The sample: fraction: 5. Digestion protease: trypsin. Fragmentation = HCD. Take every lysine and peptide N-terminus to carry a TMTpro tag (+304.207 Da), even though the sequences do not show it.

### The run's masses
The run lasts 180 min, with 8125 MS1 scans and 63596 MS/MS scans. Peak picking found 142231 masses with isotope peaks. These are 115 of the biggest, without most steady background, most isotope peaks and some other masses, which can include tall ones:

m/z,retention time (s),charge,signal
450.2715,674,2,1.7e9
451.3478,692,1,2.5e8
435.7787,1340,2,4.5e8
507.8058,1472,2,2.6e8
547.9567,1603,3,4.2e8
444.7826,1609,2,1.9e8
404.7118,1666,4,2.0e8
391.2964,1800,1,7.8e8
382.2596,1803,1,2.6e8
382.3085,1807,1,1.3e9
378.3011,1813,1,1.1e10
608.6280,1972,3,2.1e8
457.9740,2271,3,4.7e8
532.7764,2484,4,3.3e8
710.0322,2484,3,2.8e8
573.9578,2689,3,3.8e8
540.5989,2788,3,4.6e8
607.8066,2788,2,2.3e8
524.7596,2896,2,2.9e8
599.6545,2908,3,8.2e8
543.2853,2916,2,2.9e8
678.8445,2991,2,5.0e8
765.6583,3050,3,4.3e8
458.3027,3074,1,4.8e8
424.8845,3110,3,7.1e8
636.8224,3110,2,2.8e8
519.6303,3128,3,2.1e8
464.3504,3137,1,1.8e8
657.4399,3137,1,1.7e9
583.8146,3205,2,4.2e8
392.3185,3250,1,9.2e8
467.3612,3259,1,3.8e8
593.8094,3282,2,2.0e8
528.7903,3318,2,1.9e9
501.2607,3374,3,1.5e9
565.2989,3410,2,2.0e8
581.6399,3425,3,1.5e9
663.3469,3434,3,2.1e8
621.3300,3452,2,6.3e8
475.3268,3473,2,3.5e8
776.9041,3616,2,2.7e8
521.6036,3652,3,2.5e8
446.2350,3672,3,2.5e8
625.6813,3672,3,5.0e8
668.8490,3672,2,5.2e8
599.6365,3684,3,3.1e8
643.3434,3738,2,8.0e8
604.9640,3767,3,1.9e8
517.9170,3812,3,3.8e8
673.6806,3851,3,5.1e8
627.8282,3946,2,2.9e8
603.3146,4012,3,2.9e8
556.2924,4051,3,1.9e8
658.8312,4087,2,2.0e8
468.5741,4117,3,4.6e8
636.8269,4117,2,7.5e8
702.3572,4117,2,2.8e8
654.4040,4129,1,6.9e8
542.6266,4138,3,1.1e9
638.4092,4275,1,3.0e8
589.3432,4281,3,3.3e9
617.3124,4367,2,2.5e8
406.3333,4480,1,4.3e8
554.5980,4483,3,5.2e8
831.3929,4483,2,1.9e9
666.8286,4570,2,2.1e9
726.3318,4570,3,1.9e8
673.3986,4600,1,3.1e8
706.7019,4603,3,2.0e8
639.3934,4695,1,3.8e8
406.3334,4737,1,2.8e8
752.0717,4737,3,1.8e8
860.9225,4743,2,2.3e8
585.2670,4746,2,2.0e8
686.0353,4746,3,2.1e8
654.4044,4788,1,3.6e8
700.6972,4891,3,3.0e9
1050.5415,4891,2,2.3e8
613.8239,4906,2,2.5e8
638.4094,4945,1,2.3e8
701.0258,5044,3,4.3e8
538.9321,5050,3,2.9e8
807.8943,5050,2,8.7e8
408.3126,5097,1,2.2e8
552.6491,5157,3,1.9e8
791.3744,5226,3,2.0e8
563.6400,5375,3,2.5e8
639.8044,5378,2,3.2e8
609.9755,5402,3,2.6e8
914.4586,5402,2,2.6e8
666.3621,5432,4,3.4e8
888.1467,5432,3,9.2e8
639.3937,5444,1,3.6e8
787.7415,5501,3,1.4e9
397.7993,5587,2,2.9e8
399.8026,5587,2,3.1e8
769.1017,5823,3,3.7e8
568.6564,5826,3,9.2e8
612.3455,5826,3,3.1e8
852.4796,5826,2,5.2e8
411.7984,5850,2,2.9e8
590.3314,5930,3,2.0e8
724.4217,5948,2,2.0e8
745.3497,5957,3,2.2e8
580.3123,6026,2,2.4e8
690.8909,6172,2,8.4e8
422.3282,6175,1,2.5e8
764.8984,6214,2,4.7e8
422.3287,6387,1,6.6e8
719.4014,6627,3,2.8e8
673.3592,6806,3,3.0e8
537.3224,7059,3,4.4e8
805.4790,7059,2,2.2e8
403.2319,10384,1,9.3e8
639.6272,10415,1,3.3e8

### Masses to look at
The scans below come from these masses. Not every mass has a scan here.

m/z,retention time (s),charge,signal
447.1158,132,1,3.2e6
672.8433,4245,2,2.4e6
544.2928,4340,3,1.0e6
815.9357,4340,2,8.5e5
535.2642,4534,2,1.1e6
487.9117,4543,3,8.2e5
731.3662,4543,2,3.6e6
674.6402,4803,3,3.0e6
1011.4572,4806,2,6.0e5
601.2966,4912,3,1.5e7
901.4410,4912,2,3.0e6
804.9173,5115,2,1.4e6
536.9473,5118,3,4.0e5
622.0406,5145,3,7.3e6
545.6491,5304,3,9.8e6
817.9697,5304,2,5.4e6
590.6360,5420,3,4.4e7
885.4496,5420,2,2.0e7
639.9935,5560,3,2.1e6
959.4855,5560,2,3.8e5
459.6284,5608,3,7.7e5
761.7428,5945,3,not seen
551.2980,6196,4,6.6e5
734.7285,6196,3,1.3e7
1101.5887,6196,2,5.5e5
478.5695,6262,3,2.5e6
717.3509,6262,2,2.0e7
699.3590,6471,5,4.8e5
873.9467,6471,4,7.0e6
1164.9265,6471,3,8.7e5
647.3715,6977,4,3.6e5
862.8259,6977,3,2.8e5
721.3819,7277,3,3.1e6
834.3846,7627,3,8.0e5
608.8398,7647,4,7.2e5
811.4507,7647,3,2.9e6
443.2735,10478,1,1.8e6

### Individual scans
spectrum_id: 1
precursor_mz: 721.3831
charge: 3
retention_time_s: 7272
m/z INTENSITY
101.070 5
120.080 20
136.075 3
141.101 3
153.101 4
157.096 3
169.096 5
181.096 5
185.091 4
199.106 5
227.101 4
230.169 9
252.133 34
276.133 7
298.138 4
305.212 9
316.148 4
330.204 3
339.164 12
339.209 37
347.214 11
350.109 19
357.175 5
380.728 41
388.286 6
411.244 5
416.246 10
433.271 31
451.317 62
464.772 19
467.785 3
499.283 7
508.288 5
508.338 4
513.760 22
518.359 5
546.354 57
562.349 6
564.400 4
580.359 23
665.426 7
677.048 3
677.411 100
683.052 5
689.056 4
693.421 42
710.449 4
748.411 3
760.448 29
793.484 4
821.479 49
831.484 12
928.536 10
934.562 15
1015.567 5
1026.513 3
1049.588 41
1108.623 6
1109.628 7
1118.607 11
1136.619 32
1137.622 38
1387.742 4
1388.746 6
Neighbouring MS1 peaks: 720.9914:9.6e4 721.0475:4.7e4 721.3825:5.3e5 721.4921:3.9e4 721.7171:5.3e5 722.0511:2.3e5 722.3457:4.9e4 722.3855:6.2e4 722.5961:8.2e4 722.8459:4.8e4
Interpreted peaks: imm(Q) at 101.070, imm(F) at 120.080, internal-PA-CO at 141.101, internal-SP-CO at 157.096, internal-PA at 169.096, internal-SP at 185.091, internal-PE-CO at 199.106, internal-PE at 227.101, internal-FQ at 276.133, internal-LDS-H2O at 298.138, whole tag at 305.212, internal-LDS at 316.148, y3-H2O^2 at 330.204, y3^2 at 339.209, internal-PAT(ph) at 350.109, internal-QLD at 357.175, y4-H3PO4^2 at 380.728, y5-H3PO4^2 at 416.246, b1 at 433.271, y1 at 451.317, y6-H3PO4^2 at 464.772, y7-H3PO4^2 at 508.288, y6^2 at 513.760, a2 at 518.359, b2 at 546.354, y2-H2O at 562.349, y2 at 580.359, a3 at 665.426, y3 at 677.411, b3 at 693.421, y4-H3PO4 at 760.448, a4 at 793.484, b4 at 821.479, y5-H3PO4 at 831.484, y6-H3PO4 at 928.536, b5 at 934.562, y7-H3PO4 at 1015.567, y6 at 1026.513, b6 at 1049.588, a7 at 1108.623, a7 isotope at 1109.628, b7-H2O at 1118.607, b7 at 1136.619, b7 isotope at 1137.622, b10-H3PO4 at 1387.742, b10-H3PO4 isotope at 1388.746
Proposed peptide: QLFQLDSPAT(ph)PEK
Conf.: secure, 99%
Lower-ranked matches: none close

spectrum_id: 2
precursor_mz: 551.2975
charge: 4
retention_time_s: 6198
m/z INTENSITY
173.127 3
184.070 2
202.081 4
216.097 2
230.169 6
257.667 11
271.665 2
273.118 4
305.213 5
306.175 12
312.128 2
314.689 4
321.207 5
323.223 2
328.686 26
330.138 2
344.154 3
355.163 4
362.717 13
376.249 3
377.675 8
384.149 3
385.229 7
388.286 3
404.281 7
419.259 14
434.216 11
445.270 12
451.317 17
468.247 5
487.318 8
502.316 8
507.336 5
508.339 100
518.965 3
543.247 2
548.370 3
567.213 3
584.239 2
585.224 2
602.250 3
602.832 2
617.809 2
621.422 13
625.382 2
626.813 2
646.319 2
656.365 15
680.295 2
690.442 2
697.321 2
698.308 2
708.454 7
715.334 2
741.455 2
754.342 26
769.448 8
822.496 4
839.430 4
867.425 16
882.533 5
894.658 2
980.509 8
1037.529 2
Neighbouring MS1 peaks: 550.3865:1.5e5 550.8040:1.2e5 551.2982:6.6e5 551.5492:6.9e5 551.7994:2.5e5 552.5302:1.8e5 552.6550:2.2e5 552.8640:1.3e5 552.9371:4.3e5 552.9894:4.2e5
Interpreted peaks: internal-NS-H2O at 184.070, internal-NS at 202.081, internal-NT at 216.097, internal-GNT at 273.118, whole tag at 305.213, internal-GNTG at 330.138, internal-NTGA at 344.154, b1 at 376.249, b2-H3PO4 at 445.270, y1 at 451.317, y2 at 508.339, b2 at 543.247, y10-H2O^2 at 602.832, y3 at 621.422, b4-H3PO4 at 656.365, y4-H2O at 690.442, y4 at 708.454, b4 at 754.342, b5-H3PO4 at 769.448, y5 at 822.496, a5 at 839.430, b5 at 867.425, b6-H3PO4 at 882.533, b6 at 980.509, b7 at 1037.529
Proposed peptide: AS(ph)PNLIGNTGANSLGK
Conf.: secure, 99%
Lower-ranked matches: none close

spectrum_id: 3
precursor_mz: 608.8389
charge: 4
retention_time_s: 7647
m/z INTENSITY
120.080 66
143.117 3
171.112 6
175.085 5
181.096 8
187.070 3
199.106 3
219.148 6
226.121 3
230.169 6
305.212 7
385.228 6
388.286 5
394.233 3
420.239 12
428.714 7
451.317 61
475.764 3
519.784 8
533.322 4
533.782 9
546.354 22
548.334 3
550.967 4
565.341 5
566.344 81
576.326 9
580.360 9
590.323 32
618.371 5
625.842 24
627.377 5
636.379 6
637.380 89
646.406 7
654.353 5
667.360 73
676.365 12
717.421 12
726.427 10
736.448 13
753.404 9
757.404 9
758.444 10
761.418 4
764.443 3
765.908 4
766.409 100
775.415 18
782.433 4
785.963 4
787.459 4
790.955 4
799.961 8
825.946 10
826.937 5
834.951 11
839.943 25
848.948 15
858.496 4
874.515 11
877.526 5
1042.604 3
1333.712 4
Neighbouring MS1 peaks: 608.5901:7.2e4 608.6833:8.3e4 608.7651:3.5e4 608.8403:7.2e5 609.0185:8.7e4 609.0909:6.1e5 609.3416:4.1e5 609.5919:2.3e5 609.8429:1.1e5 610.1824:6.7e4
Interpreted peaks: imm(F) at 120.080, internal-VA-CO at 143.117, internal-VA at 171.112, internal-TP-H2O at 181.096, internal-AD at 187.070, internal-TP at 199.106, whole tag at 305.212, b1 at 420.239, b4^2 at 428.714, y1 at 451.317, b2 at 533.322, b6^2 at 533.782, y2-H2O at 548.334, y2 at 566.344, b7^2 at 590.323, b8^2 at 625.842, b9-H3PO4^2 at 627.377, y3 at 637.380, b9-H2O^2 at 667.360, b9^2 at 676.365, b11-H3PO4^2 at 726.427, y4 at 736.448, b4-H3PO4 at 758.444, b11-H2O^2 at 766.409, b11^2 at 775.415, b12-H3PO4^2 at 799.961, b12-H2O^2 at 839.943, b12^2 at 848.948, b9-H2O at 1333.712
Proposed peptide: DLRS(ph)PLIATPTFVADK
Conf.: secure, 98%
Lower-ranked matches: none close

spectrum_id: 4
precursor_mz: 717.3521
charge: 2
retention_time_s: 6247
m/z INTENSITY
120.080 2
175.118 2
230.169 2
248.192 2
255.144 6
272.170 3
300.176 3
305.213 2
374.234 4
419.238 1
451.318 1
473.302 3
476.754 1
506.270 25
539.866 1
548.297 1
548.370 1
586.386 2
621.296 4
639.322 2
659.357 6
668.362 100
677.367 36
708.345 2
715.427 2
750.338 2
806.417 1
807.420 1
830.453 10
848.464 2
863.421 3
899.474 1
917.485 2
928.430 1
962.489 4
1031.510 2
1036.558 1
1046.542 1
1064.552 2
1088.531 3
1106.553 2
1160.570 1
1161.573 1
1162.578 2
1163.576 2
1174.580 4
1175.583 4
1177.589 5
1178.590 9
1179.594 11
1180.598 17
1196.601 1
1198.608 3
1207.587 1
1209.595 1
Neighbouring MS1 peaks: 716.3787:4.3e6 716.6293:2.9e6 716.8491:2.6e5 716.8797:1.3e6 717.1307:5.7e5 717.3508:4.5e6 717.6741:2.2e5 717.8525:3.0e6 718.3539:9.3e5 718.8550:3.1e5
Interpreted peaks: imm(F) at 120.080, y1 at 175.118, y2-NH3 at 255.144, y2 at 272.170, whole tag at 305.213, y3 at 419.238, b2-H3PO4 at 473.302, y4 at 506.270, b3-H3PO4 at 586.386, y5 at 621.296, parent-H3PO4^2 at 668.362, parent-H2O^2 at 708.345, b4-H3PO4 at 715.427, y6 at 750.338, b5-H3PO4 at 830.453, y7 at 863.421, b6-H3PO4 at 917.485, b5 at 928.430, y8 at 962.489, b7-H3PO4 at 1064.552
Proposed peptide: S(ph)VLEDSFPR
Conf.: secure, 99%
Lower-ranked matches: none close

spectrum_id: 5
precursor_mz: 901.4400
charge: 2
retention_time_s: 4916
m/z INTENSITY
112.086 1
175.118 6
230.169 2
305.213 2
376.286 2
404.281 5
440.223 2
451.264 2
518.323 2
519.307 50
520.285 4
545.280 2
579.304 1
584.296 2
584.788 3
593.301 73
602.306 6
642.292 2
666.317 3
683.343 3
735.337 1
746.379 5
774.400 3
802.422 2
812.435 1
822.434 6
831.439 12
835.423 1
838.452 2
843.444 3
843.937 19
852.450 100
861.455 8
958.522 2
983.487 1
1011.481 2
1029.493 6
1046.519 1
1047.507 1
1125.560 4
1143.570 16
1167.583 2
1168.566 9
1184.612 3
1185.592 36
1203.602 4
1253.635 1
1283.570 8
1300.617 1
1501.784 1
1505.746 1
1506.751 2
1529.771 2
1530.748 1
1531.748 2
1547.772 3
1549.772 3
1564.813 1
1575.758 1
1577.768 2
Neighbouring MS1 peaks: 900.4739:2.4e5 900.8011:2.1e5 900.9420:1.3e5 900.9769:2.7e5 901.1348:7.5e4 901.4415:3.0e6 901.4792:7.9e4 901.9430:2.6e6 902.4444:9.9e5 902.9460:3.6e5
Interpreted peaks: imm(R-NH3) at 112.086, y1 at 175.118, whole tag at 305.213, a1 at 376.286, b1 at 404.281, internal-PGER at 440.223, y3 at 451.264, b2 at 519.307, y4-H3PO4 at 520.285, b8-NH3^2 at 584.296, y10-H3PO4^2 at 593.301, y10^2 at 642.292, internal-PGERPE at 666.317, y6-H3PO4 at 746.379, b5 at 802.422, parent-H3PO4^2 at 852.450, b6 at 958.522, b8-NH3 at 1167.583, b8 at 1184.612, y10-H3PO4 at 1185.592, b9-H3PO4 at 1253.635, y10 at 1283.570, y11-H3PO4 at 1300.617, b11-H3PO4 at 1529.771
Proposed peptide: VDPGERPES(ph)YLR
Conf.: secure, 99%
Lower-ranked matches: none close

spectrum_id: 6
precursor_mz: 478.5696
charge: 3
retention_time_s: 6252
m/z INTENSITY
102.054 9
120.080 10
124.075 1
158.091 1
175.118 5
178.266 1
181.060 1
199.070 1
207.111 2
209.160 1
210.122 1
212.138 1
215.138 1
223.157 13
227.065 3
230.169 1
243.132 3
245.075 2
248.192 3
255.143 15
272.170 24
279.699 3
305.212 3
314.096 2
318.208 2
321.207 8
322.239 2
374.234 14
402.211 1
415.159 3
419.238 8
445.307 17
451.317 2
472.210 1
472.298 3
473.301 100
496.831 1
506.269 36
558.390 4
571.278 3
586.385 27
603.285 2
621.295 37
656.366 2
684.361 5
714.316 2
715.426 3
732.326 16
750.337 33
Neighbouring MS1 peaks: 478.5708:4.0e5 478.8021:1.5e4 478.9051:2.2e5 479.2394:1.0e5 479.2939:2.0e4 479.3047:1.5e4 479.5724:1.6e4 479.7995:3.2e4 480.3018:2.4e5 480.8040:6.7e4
The same neutral mass as scan 4, in a different charge state and at about the same time. The peaks in common include that scan's y1, y2, y3, y4, y5 and y6.
Interpreted peaks: imm(E) at 102.054, imm(F) at 120.080, y1-NH3 at 158.091, y1 at 175.118, y3^2 at 210.122, internal-LE-CO at 215.138, internal-ED-H2O at 227.065, internal-LE at 243.132, internal-ED at 245.075, y2-NH3 at 255.143, y2 at 272.170, whole tag at 305.212, y3-NH3 at 402.211, y3 at 419.238, b1 at 472.210, b2-H3PO4 at 473.301, y4 at 506.269, b2 at 571.278, b3-H3PO4 at 586.385, y5-H2O at 603.285, y5 at 621.295, a3 at 656.366, b3 at 684.361, b4-H3PO4 at 715.426, y6-H2O at 732.326, y6 at 750.337
Proposed peptide: S(ph)VLEDSFPR
Conf.: secure, 99%
Lower-ranked matches: none close

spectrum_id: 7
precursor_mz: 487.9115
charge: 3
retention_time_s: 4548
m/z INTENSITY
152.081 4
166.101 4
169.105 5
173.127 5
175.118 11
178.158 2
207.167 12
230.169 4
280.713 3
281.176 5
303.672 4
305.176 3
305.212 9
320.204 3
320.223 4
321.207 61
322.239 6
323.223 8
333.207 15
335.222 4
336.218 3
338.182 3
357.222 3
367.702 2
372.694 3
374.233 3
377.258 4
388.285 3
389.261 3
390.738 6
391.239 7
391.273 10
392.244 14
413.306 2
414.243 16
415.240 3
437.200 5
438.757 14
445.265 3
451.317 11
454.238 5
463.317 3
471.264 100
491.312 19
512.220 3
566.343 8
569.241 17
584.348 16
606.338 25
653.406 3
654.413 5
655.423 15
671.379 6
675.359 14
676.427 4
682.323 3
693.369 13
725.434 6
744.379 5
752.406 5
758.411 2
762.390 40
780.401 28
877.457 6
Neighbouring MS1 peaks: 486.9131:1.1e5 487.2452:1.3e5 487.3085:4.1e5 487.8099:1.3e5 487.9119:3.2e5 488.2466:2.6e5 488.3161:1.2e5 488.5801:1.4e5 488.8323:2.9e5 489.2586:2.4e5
Interpreted peaks: y1 at 175.118, whole tag at 305.212, y3-H3PO4 at 357.222, b1 at 392.244, y4-H3PO4 at 414.243, a2 at 463.317, y5-H3PO4 at 471.264, b2 at 491.312, y4 at 512.220, y5 at 569.241, y6-H3PO4 at 584.348, b3 at 606.338, y7-H3PO4 at 671.379, b4-H2O at 675.359, y6 at 682.323, b4 at 693.369, a5 at 752.406, y8-H3PO4 at 758.411, b5-H2O at 762.390, b5 at 780.401
Proposed peptide: SVDSSLGGLS(ph)R
Conf.: secure, 98%
Lower-ranked matches: none close

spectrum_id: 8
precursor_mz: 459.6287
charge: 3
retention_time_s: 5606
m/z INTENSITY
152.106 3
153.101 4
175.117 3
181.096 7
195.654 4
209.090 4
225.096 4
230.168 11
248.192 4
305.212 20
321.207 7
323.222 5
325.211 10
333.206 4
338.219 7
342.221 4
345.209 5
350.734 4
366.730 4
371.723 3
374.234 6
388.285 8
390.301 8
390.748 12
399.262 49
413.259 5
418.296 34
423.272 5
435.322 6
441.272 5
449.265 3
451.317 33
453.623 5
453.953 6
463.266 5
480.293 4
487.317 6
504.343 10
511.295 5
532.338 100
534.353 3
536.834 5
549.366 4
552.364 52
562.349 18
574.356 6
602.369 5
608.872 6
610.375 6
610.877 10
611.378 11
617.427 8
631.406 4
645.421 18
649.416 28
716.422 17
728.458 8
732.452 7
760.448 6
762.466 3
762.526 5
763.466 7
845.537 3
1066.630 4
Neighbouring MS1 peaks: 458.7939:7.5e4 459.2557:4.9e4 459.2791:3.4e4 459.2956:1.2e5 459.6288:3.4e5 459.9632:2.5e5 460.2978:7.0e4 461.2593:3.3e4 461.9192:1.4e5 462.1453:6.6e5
Interpreted peaks: whole tag at 305.212, y3^2 at 325.211, y1 at 451.317, parent-H2O^3 at 453.623, parent-NH3^3 at 453.953, y2-H2O at 534.353, y2 at 552.364, y3-H2O at 631.406, y3 at 649.416, b4 at 728.458, y4-NH3 at 760.448
Proposed peptide: VPVQPTK
Conf.: favoured, 70%
Lower-ranked matches: another sequence or form (outside chance, 30%)

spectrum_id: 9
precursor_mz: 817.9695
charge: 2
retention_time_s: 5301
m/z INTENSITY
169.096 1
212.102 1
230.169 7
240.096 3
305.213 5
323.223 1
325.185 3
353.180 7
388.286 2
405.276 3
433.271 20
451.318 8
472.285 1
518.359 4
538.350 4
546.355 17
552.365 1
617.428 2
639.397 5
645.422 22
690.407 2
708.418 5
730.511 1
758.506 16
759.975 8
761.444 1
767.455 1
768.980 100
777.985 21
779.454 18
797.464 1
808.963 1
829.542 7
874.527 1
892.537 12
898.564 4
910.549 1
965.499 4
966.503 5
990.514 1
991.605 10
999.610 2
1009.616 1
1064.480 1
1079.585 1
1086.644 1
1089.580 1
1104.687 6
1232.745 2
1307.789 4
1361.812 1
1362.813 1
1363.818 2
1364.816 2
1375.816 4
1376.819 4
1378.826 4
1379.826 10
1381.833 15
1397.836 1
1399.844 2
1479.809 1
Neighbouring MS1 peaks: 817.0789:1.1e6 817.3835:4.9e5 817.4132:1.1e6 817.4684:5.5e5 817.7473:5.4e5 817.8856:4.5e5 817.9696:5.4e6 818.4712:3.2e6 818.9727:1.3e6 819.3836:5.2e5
Interpreted peaks: whole tag at 305.213, a1 at 405.276, b1 at 433.271, y1 at 451.318, a2 at 518.359, y2 at 538.350, b2 at 546.355, a3 at 617.428, y3 at 639.397, b3 at 645.422, y4-H3PO4 at 708.418, a4 at 730.511, b4 at 758.506, parent-H3PO4^2 at 768.980, y5-H3PO4 at 779.454, parent-H2O^2 at 808.963, b5 at 829.542, y6-H3PO4 at 892.537, b6-H3PO4 at 898.564, y6 at 990.514, y7-H3PO4 at 991.605, b7-H3PO4 at 999.610, b7-H2O at 1079.585, b8-H3PO4 at 1086.644, y7 at 1089.580, y8-H3PO4 at 1104.687
Proposed peptide: QIVIAS(ph)TSK
Conf.: secure, 99%
Lower-ranked matches: none close

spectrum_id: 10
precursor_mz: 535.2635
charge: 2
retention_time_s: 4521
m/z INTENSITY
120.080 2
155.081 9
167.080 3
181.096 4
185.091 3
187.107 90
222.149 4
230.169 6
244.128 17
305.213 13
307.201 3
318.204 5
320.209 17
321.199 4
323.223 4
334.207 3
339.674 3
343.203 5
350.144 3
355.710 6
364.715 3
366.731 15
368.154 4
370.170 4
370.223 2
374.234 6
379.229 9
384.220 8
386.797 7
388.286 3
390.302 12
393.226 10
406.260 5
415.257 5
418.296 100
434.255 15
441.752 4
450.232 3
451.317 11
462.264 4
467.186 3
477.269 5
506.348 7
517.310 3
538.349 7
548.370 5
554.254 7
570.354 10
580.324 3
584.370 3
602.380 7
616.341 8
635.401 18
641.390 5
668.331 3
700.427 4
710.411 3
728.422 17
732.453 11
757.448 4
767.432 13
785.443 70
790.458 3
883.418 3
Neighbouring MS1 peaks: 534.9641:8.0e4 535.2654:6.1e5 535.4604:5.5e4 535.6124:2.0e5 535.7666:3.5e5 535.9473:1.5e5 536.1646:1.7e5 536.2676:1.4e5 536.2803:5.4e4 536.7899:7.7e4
Interpreted peaks: internal-GP at 155.081, internal-PS-H2O at 167.080, internal-PS at 185.091, y2 at 187.107, y3 at 244.128, whole tag at 305.213, y5-H3PO4 at 370.170, a1 at 390.302, b1 at 418.296, y7-H3PO4 at 554.254, b3-H2O at 584.370, b3 at 602.380, b4-H2O at 641.390, b5-H3PO4 at 728.422, b6-H3PO4 at 785.443, b6 at 883.418
Proposed peptide: LPSGS(ph)GPA
Conf.: probable, 90%
Lower-ranked matches: LPS(ph)GSGPA (outside chance, 5%)
The peaks do not settle the modification site.

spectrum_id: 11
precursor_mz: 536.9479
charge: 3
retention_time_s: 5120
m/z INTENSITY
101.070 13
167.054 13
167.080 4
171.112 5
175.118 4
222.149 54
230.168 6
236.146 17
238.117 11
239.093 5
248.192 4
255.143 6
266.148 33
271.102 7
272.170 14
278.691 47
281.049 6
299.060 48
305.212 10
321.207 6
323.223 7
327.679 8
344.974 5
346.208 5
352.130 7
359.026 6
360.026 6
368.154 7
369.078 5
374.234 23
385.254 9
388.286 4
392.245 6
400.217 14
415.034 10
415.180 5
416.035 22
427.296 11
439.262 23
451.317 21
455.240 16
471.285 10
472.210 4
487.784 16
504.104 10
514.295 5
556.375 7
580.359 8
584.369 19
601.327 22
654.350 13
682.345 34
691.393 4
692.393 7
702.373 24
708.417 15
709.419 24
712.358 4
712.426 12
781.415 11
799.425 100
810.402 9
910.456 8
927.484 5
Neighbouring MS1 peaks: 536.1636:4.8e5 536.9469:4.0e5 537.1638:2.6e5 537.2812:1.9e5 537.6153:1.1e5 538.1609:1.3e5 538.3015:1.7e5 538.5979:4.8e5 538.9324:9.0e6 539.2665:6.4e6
Interpreted peaks: imm(Q) at 101.070, y1 at 175.118, y2-NH3 at 255.143, y2 at 272.170, whole tag at 305.212, y3 at 385.254, y7^2 at 400.217, internal-PTSE at 415.180, y8-H2O^2 at 455.240, b2-H3PO4 at 471.285, b1 at 472.210, y4 at 514.295, b3-H3PO4 at 584.369, y5 at 601.327, a3 at 654.350, b3 at 682.345, y6 at 702.373, b4-H3PO4 at 712.426, y7-H2O at 781.415, y7 at 799.425, b4 at 810.402, y8-NH3 at 910.456, y8 at 927.484
Proposed peptide: S(ph)PLQPTSEIPR
Conf.: secure, 98%
Lower-ranked matches: none close

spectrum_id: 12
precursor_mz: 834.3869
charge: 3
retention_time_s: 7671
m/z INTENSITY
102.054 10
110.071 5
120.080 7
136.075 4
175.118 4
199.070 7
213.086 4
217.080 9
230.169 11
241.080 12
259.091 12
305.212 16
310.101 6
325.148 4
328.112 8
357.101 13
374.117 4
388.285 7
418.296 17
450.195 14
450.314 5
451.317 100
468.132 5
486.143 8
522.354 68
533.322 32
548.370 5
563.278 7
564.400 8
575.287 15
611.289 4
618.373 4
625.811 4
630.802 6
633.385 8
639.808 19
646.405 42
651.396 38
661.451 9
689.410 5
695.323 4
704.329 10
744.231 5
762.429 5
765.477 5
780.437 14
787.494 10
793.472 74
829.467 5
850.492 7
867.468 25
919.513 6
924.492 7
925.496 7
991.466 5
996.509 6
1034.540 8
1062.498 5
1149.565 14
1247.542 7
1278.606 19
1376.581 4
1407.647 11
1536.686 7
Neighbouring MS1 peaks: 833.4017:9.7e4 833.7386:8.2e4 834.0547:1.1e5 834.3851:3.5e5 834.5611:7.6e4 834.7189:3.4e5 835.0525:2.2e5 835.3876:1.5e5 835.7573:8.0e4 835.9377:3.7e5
Interpreted peaks: imm(E) at 102.054, imm(F) at 120.080, internal-ES-H2O at 199.070, internal-ES at 217.080, internal-EE-H2O at 241.080, internal-EE at 259.091, whole tag at 305.212, internal-DEE at 374.117, b1 at 418.296, y1 at 451.317, y2 at 522.354, b2 at 533.322, y7^2 at 563.278, y3-H2O at 633.385, b3 at 646.405, y3 at 651.396, y4-H2O at 762.429, a4 at 765.477, y4 at 780.437, b4 at 793.472, b5 at 850.492, y5 at 867.468, b6-H3PO4 at 919.513, y6 at 996.509, b7-H3PO4 at 1034.540, b8-H3PO4 at 1149.565, b8 at 1247.542, b9-H3PO4 at 1278.606, b9 at 1376.581, b10-H3PO4 at 1407.647, b11-H3PO4 at 1536.686
Proposed peptide: IDLFGS(ph)DDEEESEEAK
Conf.: secure, 99%
Lower-ranked matches: none close

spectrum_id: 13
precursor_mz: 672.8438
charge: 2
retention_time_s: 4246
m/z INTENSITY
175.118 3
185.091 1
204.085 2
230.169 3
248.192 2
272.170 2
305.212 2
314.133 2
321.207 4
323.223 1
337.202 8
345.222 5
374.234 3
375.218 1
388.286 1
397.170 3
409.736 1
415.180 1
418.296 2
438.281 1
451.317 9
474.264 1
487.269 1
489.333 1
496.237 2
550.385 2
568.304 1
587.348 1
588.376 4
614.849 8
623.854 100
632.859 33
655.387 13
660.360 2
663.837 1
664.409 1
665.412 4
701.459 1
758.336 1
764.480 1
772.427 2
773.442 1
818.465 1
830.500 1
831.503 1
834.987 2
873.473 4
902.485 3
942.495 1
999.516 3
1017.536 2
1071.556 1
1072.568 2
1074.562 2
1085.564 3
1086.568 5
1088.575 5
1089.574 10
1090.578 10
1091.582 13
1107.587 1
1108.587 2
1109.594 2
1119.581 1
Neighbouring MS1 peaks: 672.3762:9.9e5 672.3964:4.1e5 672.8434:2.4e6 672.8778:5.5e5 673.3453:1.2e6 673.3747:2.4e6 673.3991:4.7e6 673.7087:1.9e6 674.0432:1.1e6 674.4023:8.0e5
Interpreted peaks: y1 at 175.118, whole tag at 305.212, y3 at 345.222, y4 at 474.264, y5 at 587.348, parent-H3PO4^2 at 623.854, b4-H3PO4 at 660.360, parent-H2O^2 at 663.837, b4 at 758.336, y7 at 772.427, b5-H3PO4 at 773.442, y8 at 873.473, b6-H3PO4 at 902.485
Proposed peptide: S(ph)TGQLELGR
Conf.: probable, 90%
Lower-ranked matches: none close

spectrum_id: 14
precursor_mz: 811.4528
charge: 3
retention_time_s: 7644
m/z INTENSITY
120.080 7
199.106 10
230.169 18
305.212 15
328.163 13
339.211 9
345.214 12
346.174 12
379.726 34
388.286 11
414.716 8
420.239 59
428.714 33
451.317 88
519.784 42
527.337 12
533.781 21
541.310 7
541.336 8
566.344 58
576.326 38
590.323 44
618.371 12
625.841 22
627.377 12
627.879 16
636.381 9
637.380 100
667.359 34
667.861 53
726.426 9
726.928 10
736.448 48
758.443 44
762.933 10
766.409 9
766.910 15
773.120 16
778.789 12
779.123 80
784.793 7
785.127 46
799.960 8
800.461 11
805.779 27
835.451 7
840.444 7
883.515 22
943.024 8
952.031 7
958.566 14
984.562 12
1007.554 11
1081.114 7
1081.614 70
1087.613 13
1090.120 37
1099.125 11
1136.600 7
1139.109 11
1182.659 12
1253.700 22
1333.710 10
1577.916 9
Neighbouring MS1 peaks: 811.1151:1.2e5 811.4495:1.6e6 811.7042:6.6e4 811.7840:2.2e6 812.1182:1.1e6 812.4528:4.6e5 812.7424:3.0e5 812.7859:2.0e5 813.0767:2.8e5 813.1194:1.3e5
Same neutral mass as scan 3, at another charge and at about the same time. The peaks in common include that scan's b4^2, b6^2, b7^2, b8^2, y1, y2, y3 and y4.
Interpreted peaks: imm(F) at 120.080, internal-TP at 199.106, whole tag at 305.212, internal-PTF-H2O at 328.163, b3^2 at 345.214, internal-PTF at 346.174, b4-H3PO4^2 at 379.726, b1 at 420.239, b4^2 at 428.714, y1 at 451.317, b6^2 at 533.781, y7^2 at 541.310, b7-H3PO4^2 at 541.336, y2 at 566.344, b7^2 at 590.323, b8^2 at 625.841, b9-H3PO4^2 at 627.377, b9-H3PO4^2 isotope at 627.879, y3 at 637.380, b9-H2O^2 at 667.359, b9-H2O^2 isotope at 667.861, b11-H3PO4^2 at 726.426, b11-H3PO4^2 isotope at 726.928, y4 at 736.448, b4-H3PO4 at 758.443, b11-H2O^2 at 766.409, b11-H2O^2 isotope at 766.910, parent-H3PO4^3 at 778.789, b12-H3PO4^2 at 799.960, b12-H3PO4^2 isotope at 800.461, parent-NH3^3 at 805.779, y5 at 883.515, y6 at 984.562, y7 at 1081.614, y8 at 1182.659, y9 at 1253.700, b9-H2O at 1333.710
Proposed peptide: DLRS(ph)PLIATPTFVADK
Conf.: secure, 99%
Lower-ranked matches: none close

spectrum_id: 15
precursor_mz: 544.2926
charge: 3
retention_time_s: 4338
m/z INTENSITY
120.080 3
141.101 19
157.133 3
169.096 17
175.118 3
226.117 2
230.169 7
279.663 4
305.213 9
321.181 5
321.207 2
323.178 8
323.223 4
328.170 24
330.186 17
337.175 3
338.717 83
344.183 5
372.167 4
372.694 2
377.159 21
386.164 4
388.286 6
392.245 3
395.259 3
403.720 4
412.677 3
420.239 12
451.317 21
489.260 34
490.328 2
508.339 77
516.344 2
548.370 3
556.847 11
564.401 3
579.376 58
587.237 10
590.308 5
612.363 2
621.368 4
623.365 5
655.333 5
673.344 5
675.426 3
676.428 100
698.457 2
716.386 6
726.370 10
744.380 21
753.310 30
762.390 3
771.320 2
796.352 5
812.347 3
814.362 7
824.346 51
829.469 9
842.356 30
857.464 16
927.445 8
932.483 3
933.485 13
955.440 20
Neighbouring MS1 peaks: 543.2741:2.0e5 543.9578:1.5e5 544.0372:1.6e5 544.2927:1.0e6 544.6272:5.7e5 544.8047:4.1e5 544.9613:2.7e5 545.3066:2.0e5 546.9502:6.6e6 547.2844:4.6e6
Interpreted peaks: internal-PA-CO at 141.101, internal-PA at 169.096, internal-PAG at 226.117, whole tag at 305.213, y4^2 at 338.717, a1 at 392.245, y5^2 at 395.259, b1 at 420.239, y1 at 451.317, b2-H3PO4 at 489.260, y2-H2O at 490.328, y2 at 508.339, y3 at 579.376, b2 at 587.237, b4-H3PO4 at 673.344, y4 at 676.428, b5-H3PO4 at 744.380, b4-H2O at 753.310, b4 at 771.320, a5 at 814.362, b5-H2O at 824.346, b5 at 842.356, b6-H3PO4 at 857.464, a6 at 927.445, b6 at 955.440
Proposed peptide: DS(ph)PSAIPAGK
Conf.: secure, 99%
Lower-ranked matches: none close

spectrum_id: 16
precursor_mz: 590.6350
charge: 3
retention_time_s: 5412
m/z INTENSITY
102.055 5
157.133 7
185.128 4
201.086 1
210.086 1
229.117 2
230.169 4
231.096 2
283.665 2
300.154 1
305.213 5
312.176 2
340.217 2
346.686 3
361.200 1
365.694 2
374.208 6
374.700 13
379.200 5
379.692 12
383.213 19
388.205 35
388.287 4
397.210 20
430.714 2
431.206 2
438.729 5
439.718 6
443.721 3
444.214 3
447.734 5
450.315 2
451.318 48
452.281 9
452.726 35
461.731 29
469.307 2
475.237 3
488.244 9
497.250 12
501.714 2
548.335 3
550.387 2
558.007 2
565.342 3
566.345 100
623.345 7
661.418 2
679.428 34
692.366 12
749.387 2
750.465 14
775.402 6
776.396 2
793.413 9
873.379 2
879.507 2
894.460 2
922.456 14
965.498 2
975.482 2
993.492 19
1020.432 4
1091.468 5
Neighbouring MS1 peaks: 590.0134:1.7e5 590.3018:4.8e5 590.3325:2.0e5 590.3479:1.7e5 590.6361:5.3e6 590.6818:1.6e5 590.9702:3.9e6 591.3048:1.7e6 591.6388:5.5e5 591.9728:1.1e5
Interpreted peaks: imm(E) at 102.055, internal-AL-CO at 157.133, internal-AL at 185.128, internal-EA at 201.086, internal-LD at 229.117, internal-TE at 231.096, internal-ALD at 300.154, whole tag at 305.213, y3^2 at 340.217, y1 at 451.318, b1 at 452.281, y2-H2O at 548.335, y2 at 566.345, b3 at 623.345, y3-H2O at 661.418, y3 at 679.428, b4-H3PO4 at 692.366, y4 at 750.465, b5-H3PO4 at 793.413, b5-H2O at 873.379, y5 at 879.507, b6-H3PO4 at 922.456, b7-H3PO4 at 993.492, b6 at 1020.432, b7 at 1091.468
Proposed peptide: FNGS(ph)TEALDK
Conf.: probable, 95%
Lower-ranked matches: none close

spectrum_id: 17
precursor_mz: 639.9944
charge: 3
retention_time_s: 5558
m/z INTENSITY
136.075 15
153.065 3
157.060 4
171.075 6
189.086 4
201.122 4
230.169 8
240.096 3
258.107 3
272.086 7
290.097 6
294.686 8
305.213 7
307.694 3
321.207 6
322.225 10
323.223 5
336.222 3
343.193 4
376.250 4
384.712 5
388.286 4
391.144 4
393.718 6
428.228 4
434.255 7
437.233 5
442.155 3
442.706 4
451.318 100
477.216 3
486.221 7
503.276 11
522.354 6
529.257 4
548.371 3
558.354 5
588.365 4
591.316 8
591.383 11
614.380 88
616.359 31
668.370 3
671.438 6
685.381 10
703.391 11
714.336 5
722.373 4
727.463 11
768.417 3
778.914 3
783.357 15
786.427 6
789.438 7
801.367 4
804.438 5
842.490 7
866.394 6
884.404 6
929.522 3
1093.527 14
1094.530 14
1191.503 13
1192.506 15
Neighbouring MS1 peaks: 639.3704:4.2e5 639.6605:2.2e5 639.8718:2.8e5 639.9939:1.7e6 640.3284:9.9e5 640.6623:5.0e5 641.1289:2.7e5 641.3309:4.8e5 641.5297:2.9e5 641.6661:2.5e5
Interpreted peaks: imm(Y) at 136.075, internal-ST-H2O at 171.075, internal-ST at 189.086, internal-LS at 201.122, internal-SSD-H2O at 272.086, internal-SSD at 290.097, whole tag at 305.213, y2^2 at 307.694, internal-TSSD at 391.144, b1 at 434.255, y1 at 451.318, b2-H3PO4 at 503.276, y2 at 614.380, b3-H3PO4 at 616.359, b4-H3PO4 at 703.391, b3 at 714.336, y3 at 727.463, b4-H2O at 783.357, b4 at 801.367, b5-H3PO4 at 804.438, y4 at 842.490, b5-H2O at 884.404, y5 at 929.522, b8-H3PO4 at 1093.527, b8-H3PO4 isotope at 1094.530, b8 at 1191.503, b8 isotope at 1192.506
Proposed peptide: ES(ph)LSTSSDLYK
Conf.: secure, 99%
Lower-ranked matches: none close

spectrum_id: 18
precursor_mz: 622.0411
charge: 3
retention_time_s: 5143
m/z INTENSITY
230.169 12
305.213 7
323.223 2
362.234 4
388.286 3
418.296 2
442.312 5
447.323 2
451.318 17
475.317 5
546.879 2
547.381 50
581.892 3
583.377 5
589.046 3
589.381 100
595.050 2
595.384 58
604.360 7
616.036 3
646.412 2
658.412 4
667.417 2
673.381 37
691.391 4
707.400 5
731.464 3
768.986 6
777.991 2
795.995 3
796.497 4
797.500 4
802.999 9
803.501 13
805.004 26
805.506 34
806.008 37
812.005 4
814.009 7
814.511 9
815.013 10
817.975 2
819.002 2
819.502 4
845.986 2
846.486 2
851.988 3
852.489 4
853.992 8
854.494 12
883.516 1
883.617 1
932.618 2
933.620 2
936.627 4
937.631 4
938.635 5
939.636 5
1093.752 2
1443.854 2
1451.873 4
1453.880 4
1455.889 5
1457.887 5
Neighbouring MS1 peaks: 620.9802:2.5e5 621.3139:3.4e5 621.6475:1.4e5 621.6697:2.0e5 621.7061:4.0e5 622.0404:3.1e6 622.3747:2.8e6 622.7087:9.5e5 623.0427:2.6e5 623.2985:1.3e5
Interpreted peaks: whole tag at 305.213, b1 at 362.234, y2^2 at 442.312, a2 at 447.323, y1 at 451.318, b2 at 475.317, y4^2 at 547.381, y5-H3PO4^2 at 581.892, parent-H3PO4^3 at 589.381, b3 at 604.360, parent-H2O^3 at 616.036, y6-H3PO4^2 at 646.412, b7-H3PO4^2 at 658.412, b4-H3PO4 at 673.381, b7^2 at 707.400, b6-H3PO4 at 883.516, y2 at 883.617, y4 at 1093.752
Proposed peptide: GLES(ph)PLKK
Conf.: secure, 99%
Lower-ranked matches: none close

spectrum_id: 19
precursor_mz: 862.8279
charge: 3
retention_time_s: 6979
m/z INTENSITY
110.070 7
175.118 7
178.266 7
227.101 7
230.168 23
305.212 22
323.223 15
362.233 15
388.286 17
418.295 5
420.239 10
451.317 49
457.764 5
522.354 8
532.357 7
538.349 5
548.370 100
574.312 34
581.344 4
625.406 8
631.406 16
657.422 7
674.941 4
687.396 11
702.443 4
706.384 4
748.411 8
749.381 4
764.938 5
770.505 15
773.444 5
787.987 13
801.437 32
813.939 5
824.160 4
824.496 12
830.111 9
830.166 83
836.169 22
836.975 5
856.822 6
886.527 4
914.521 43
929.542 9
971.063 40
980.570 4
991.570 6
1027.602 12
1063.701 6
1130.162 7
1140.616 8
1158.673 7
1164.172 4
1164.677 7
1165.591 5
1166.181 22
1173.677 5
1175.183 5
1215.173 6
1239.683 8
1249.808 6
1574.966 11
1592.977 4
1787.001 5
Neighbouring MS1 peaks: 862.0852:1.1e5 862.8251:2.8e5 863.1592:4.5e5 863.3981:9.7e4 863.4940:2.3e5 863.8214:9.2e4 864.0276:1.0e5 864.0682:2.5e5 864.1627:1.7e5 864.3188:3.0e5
Interpreted peaks: internal-PE at 227.101, whole tag at 305.212, b1 at 362.233, y1 at 451.317, y4-H3PO4^2 at 532.357, y2 at 548.370, b3 at 574.312, y4^2 at 581.344, y6-H3PO4^2 at 625.406, y3-H3PO4 at 631.406, y7-H3PO4^2 at 674.941, b4 at 687.396, a5 at 773.444, y9-H3PO4^2 at 787.987, b5 at 801.437, parent-H3PO4^3 at 830.166, y9^2 at 836.975, parent-H2O^3 at 856.822, a6 at 886.527, b6 at 914.521, b12^2 at 929.542, b13-H3PO4^2 at 971.063, y4-H3PO4 at 1063.701, b8 at 1140.616, b9 at 1239.683, y6-H3PO4 at 1249.808, y9-H3PO4 at 1574.966
Proposed peptide: GPDINLPEVSVKT(ph)PK
Conf.: secure, 99%
Lower-ranked matches: none close

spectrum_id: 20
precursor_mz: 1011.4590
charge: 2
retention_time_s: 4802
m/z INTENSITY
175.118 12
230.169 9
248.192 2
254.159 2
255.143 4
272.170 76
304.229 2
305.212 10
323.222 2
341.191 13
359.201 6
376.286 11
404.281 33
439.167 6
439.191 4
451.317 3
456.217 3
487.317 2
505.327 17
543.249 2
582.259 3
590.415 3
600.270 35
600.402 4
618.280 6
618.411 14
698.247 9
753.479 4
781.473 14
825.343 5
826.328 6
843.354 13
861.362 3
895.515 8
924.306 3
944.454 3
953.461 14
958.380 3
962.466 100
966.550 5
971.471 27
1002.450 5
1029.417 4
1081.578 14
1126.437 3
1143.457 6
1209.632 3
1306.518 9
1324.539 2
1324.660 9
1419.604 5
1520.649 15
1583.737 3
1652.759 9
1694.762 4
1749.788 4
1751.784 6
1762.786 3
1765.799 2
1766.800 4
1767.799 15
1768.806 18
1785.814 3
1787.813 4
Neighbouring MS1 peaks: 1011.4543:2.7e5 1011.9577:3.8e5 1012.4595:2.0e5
Interpreted peaks: y1 at 175.118, y2-H2O at 254.159, y2-NH3 at 255.143, y2 at 272.170, whole tag at 305.212, y3-H3PO4 at 341.191, a1 at 376.286, b1 at 404.281, y3 at 439.167, y4-H3PO4 at 456.217, b2-H2O at 487.317, b2 at 505.327, y5-H3PO4 at 543.249, a3 at 590.415, y6-H3PO4 at 600.270, b3-H2O at 600.402, b3 at 618.411, y6 at 698.247, a4 at 753.479, b4 at 781.473, y8-H3PO4 at 843.354, b5 at 895.515, y8-NH3 at 924.306, y9-H3PO4 at 958.380, parent-H3PO4^2 at 962.466, b6 at 966.550, parent-H2O^2 at 1002.450, y10-H3PO4 at 1029.417, b7 at 1081.578, y11-H3PO4 at 1143.457, b8 at 1209.632, y12-H3PO4 at 1306.518, b9 at 1324.660, y13-H3PO4 at 1419.604, y14-H3PO4 at 1520.649, b12 at 1583.737, b13-H3PO4 at 1652.759
Proposed peptide: VTLYNADQDGSDS(ph)PR
Conf.: secure, 99%
Lower-ranked matches: none close

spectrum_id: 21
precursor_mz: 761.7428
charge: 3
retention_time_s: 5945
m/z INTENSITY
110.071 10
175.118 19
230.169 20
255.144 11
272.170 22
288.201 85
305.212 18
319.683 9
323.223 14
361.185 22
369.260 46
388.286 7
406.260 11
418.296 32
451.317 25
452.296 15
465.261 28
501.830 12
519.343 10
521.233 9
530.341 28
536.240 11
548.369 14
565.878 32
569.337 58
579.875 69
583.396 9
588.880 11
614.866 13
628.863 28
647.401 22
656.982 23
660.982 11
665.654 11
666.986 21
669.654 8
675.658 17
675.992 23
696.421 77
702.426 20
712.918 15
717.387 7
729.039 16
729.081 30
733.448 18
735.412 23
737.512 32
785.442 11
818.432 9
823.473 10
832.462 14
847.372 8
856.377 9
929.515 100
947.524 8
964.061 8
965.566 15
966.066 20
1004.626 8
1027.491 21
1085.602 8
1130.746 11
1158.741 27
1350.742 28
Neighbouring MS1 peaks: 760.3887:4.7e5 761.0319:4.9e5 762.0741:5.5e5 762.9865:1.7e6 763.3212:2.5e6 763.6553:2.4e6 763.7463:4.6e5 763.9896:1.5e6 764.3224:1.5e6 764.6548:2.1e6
Interpreted peaks: y1 at 175.118, y2-NH3 at 255.144, y2 at 272.170, whole tag at 305.212, y6-H3PO4^2 at 319.683, b1^2 at 369.260, b3-H3PO4^2 at 452.296, y9-H3PO4^2 at 465.261, b4-H3PO4^2 at 501.830, b5-H3PO4^2 at 530.341, y5 at 569.337, b6-H3PO4^2 at 579.875, b6^2 at 628.863, parent-H3PO4^3 at 729.081, y7-H3PO4 at 735.412, b1 at 737.512, y8-H3PO4 at 832.462, y9-H3PO4 at 929.515, y9 at 1027.491, y11-H3PO4 at 1085.602, b6-H3PO4 at 1158.741
Proposed peptide: KPS(ph)VGVPPPS(ph)PSLPR
Conf.: secure, 98%
Lower-ranked matches: none close

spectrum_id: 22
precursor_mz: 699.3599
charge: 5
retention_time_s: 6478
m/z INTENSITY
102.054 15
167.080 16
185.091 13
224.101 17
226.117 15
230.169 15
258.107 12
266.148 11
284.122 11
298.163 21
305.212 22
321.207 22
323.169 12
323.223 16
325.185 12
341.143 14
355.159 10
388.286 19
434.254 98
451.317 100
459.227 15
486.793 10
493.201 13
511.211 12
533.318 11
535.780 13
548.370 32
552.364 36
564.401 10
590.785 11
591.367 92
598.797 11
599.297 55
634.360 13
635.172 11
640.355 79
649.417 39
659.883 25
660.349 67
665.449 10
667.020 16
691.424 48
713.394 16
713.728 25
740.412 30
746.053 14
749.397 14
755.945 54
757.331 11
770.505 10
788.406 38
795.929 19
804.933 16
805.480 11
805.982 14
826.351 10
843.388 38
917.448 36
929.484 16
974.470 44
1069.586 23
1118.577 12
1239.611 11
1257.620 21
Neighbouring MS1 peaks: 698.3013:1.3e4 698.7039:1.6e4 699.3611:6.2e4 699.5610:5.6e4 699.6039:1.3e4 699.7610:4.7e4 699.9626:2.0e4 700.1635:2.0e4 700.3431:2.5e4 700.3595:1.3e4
Interpreted peaks: imm(E) at 102.054, internal-PS-H2O at 167.080, internal-PS at 185.091, internal-EQ at 258.107, internal-EGP at 284.122, whole tag at 305.212, internal-PGEG at 341.143, internal-PEQ at 355.159, b1 at 434.254, y1 at 451.317, y2 at 552.364, y8-H3PO4^2 at 591.367, y8^2 at 640.355, y3 at 649.417, b3 at 660.349, y10-H3PO4^2 at 691.424, y10^2 at 740.412, y18^3 at 746.053, y11-H3PO4^2 at 755.945, b4 at 788.406, y11-H2O^2 at 795.929, y11^2 at 804.933, y12-H3PO4^2 at 805.480, y12-H3PO4^2 isotope at 805.982, b5 at 917.448, b6 at 974.470, y18-H3PO4^2 at 1069.586, y18^2 at 1118.577, b9-H2O at 1239.611, b9 at 1257.620
Proposed peptide: EPEQEGPSVPGEGSTVESLPRPLS(ph)PTK
Conf.: probable, 95%
Lower-ranked matches: none close

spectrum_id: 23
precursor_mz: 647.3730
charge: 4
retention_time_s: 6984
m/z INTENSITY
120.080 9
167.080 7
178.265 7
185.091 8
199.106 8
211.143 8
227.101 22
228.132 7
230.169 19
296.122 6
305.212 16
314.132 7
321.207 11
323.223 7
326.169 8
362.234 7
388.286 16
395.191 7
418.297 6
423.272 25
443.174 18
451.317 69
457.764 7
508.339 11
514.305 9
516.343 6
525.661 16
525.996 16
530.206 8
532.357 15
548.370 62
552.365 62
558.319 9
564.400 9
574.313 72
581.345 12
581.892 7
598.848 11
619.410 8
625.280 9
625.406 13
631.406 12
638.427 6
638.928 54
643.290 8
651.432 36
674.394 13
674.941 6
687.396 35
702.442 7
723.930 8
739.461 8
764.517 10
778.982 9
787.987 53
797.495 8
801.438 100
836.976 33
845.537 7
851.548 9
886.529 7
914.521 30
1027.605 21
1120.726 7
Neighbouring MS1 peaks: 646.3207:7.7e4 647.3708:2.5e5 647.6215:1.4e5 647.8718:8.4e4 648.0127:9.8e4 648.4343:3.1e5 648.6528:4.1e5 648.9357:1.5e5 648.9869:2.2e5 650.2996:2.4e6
Same neutral mass as scan 19, in a different charge state and at about the same time. Shared peaks include that scan's b3, b4, b5, b6, y1, y2, y4^2 and y9^2.
Interpreted peaks: internal-PE-CO at 199.106, internal-LP at 211.143, internal-PE at 227.101, internal-IN at 228.132, whole tag at 305.212, internal-PDI at 326.169, b1 at 362.234, y1 at 451.317, y4-H3PO4^2 at 532.357, y2 at 548.370, y9^3 at 558.319, b3 at 574.313, y4^2 at 581.345, y5-H3PO4^2 at 581.892, internal-SVK at 619.410, y6-H3PO4^2 at 625.406, y3-H3PO4 at 631.406, y6^2 at 674.394, y7-H3PO4^2 at 674.941, b4 at 687.396, y7^2 at 723.930, y8-H3PO4^2 at 739.461, y9-H3PO4^2 at 787.987, b5 at 801.438, y9^2 at 836.976, a6 at 886.529, b6 at 914.521
Proposed peptide: GPDINLPEVSVKT(ph)PK
Conf.: secure, 99%
Lower-ranked matches: none close

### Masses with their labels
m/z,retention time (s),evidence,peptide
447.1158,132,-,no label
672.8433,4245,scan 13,S(ph)TGQLELGR
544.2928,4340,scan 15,DS(ph)PSAIPAGK
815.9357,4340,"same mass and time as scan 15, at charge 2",DS(ph)PSAIPAGK
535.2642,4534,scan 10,LPSGS(ph)GPA (site uncertain)
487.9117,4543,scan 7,SVDSSLGGLS(ph)R
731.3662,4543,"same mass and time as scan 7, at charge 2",SVDSSLGGLS(ph)R
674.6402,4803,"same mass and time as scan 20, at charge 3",VTLYNADQDGSDS(ph)PR
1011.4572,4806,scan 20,VTLYNADQDGSDS(ph)PR
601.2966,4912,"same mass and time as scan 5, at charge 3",VDPGERPES(ph)YLR
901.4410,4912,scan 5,VDPGERPES(ph)YLR
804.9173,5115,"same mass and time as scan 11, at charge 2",S(ph)PLQPTSEIPR
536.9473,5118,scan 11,S(ph)PLQPTSEIPR
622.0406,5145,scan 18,GLES(ph)PLKK
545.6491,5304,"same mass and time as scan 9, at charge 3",QIVIAS(ph)TSK
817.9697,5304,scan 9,QIVIAS(ph)TSK
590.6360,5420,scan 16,FNGS(ph)TEALDK
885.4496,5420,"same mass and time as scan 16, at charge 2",FNGS(ph)TEALDK
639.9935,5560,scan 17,ES(ph)LSTSSDLYK
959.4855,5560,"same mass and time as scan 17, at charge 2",ES(ph)LSTSSDLYK
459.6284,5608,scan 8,VPVQPTK (uncertain)
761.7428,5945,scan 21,KPS(ph)VGVPPPS(ph)PSLPR
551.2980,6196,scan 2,AS(ph)PNLIGNTGANSLGK
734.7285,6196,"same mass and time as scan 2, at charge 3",AS(ph)PNLIGNTGANSLGK
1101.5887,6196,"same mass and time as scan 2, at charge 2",AS(ph)PNLIGNTGANSLGK
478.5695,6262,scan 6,S(ph)VLEDSFPR
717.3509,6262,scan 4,S(ph)VLEDSFPR
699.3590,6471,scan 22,EPEQEGPSVPGEGSTVESLPRPLS(ph)PTK
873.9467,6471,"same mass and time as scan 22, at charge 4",EPEQEGPSVPGEGSTVESLPRPLS(ph)PTK
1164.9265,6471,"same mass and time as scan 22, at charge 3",EPEQEGPSVPGEGSTVESLPRPLS(ph)PTK
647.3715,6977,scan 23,GPDINLPEVSVKT(ph)PK
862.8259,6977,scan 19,GPDINLPEVSVKT(ph)PK
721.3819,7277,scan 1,QLFQLDSPAT(ph)PEK
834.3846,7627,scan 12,IDLFGS(ph)DDEEESEEAK
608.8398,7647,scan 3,DLRS(ph)PLIATPTFVADK
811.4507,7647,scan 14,DLRS(ph)PLIATPTFVADK
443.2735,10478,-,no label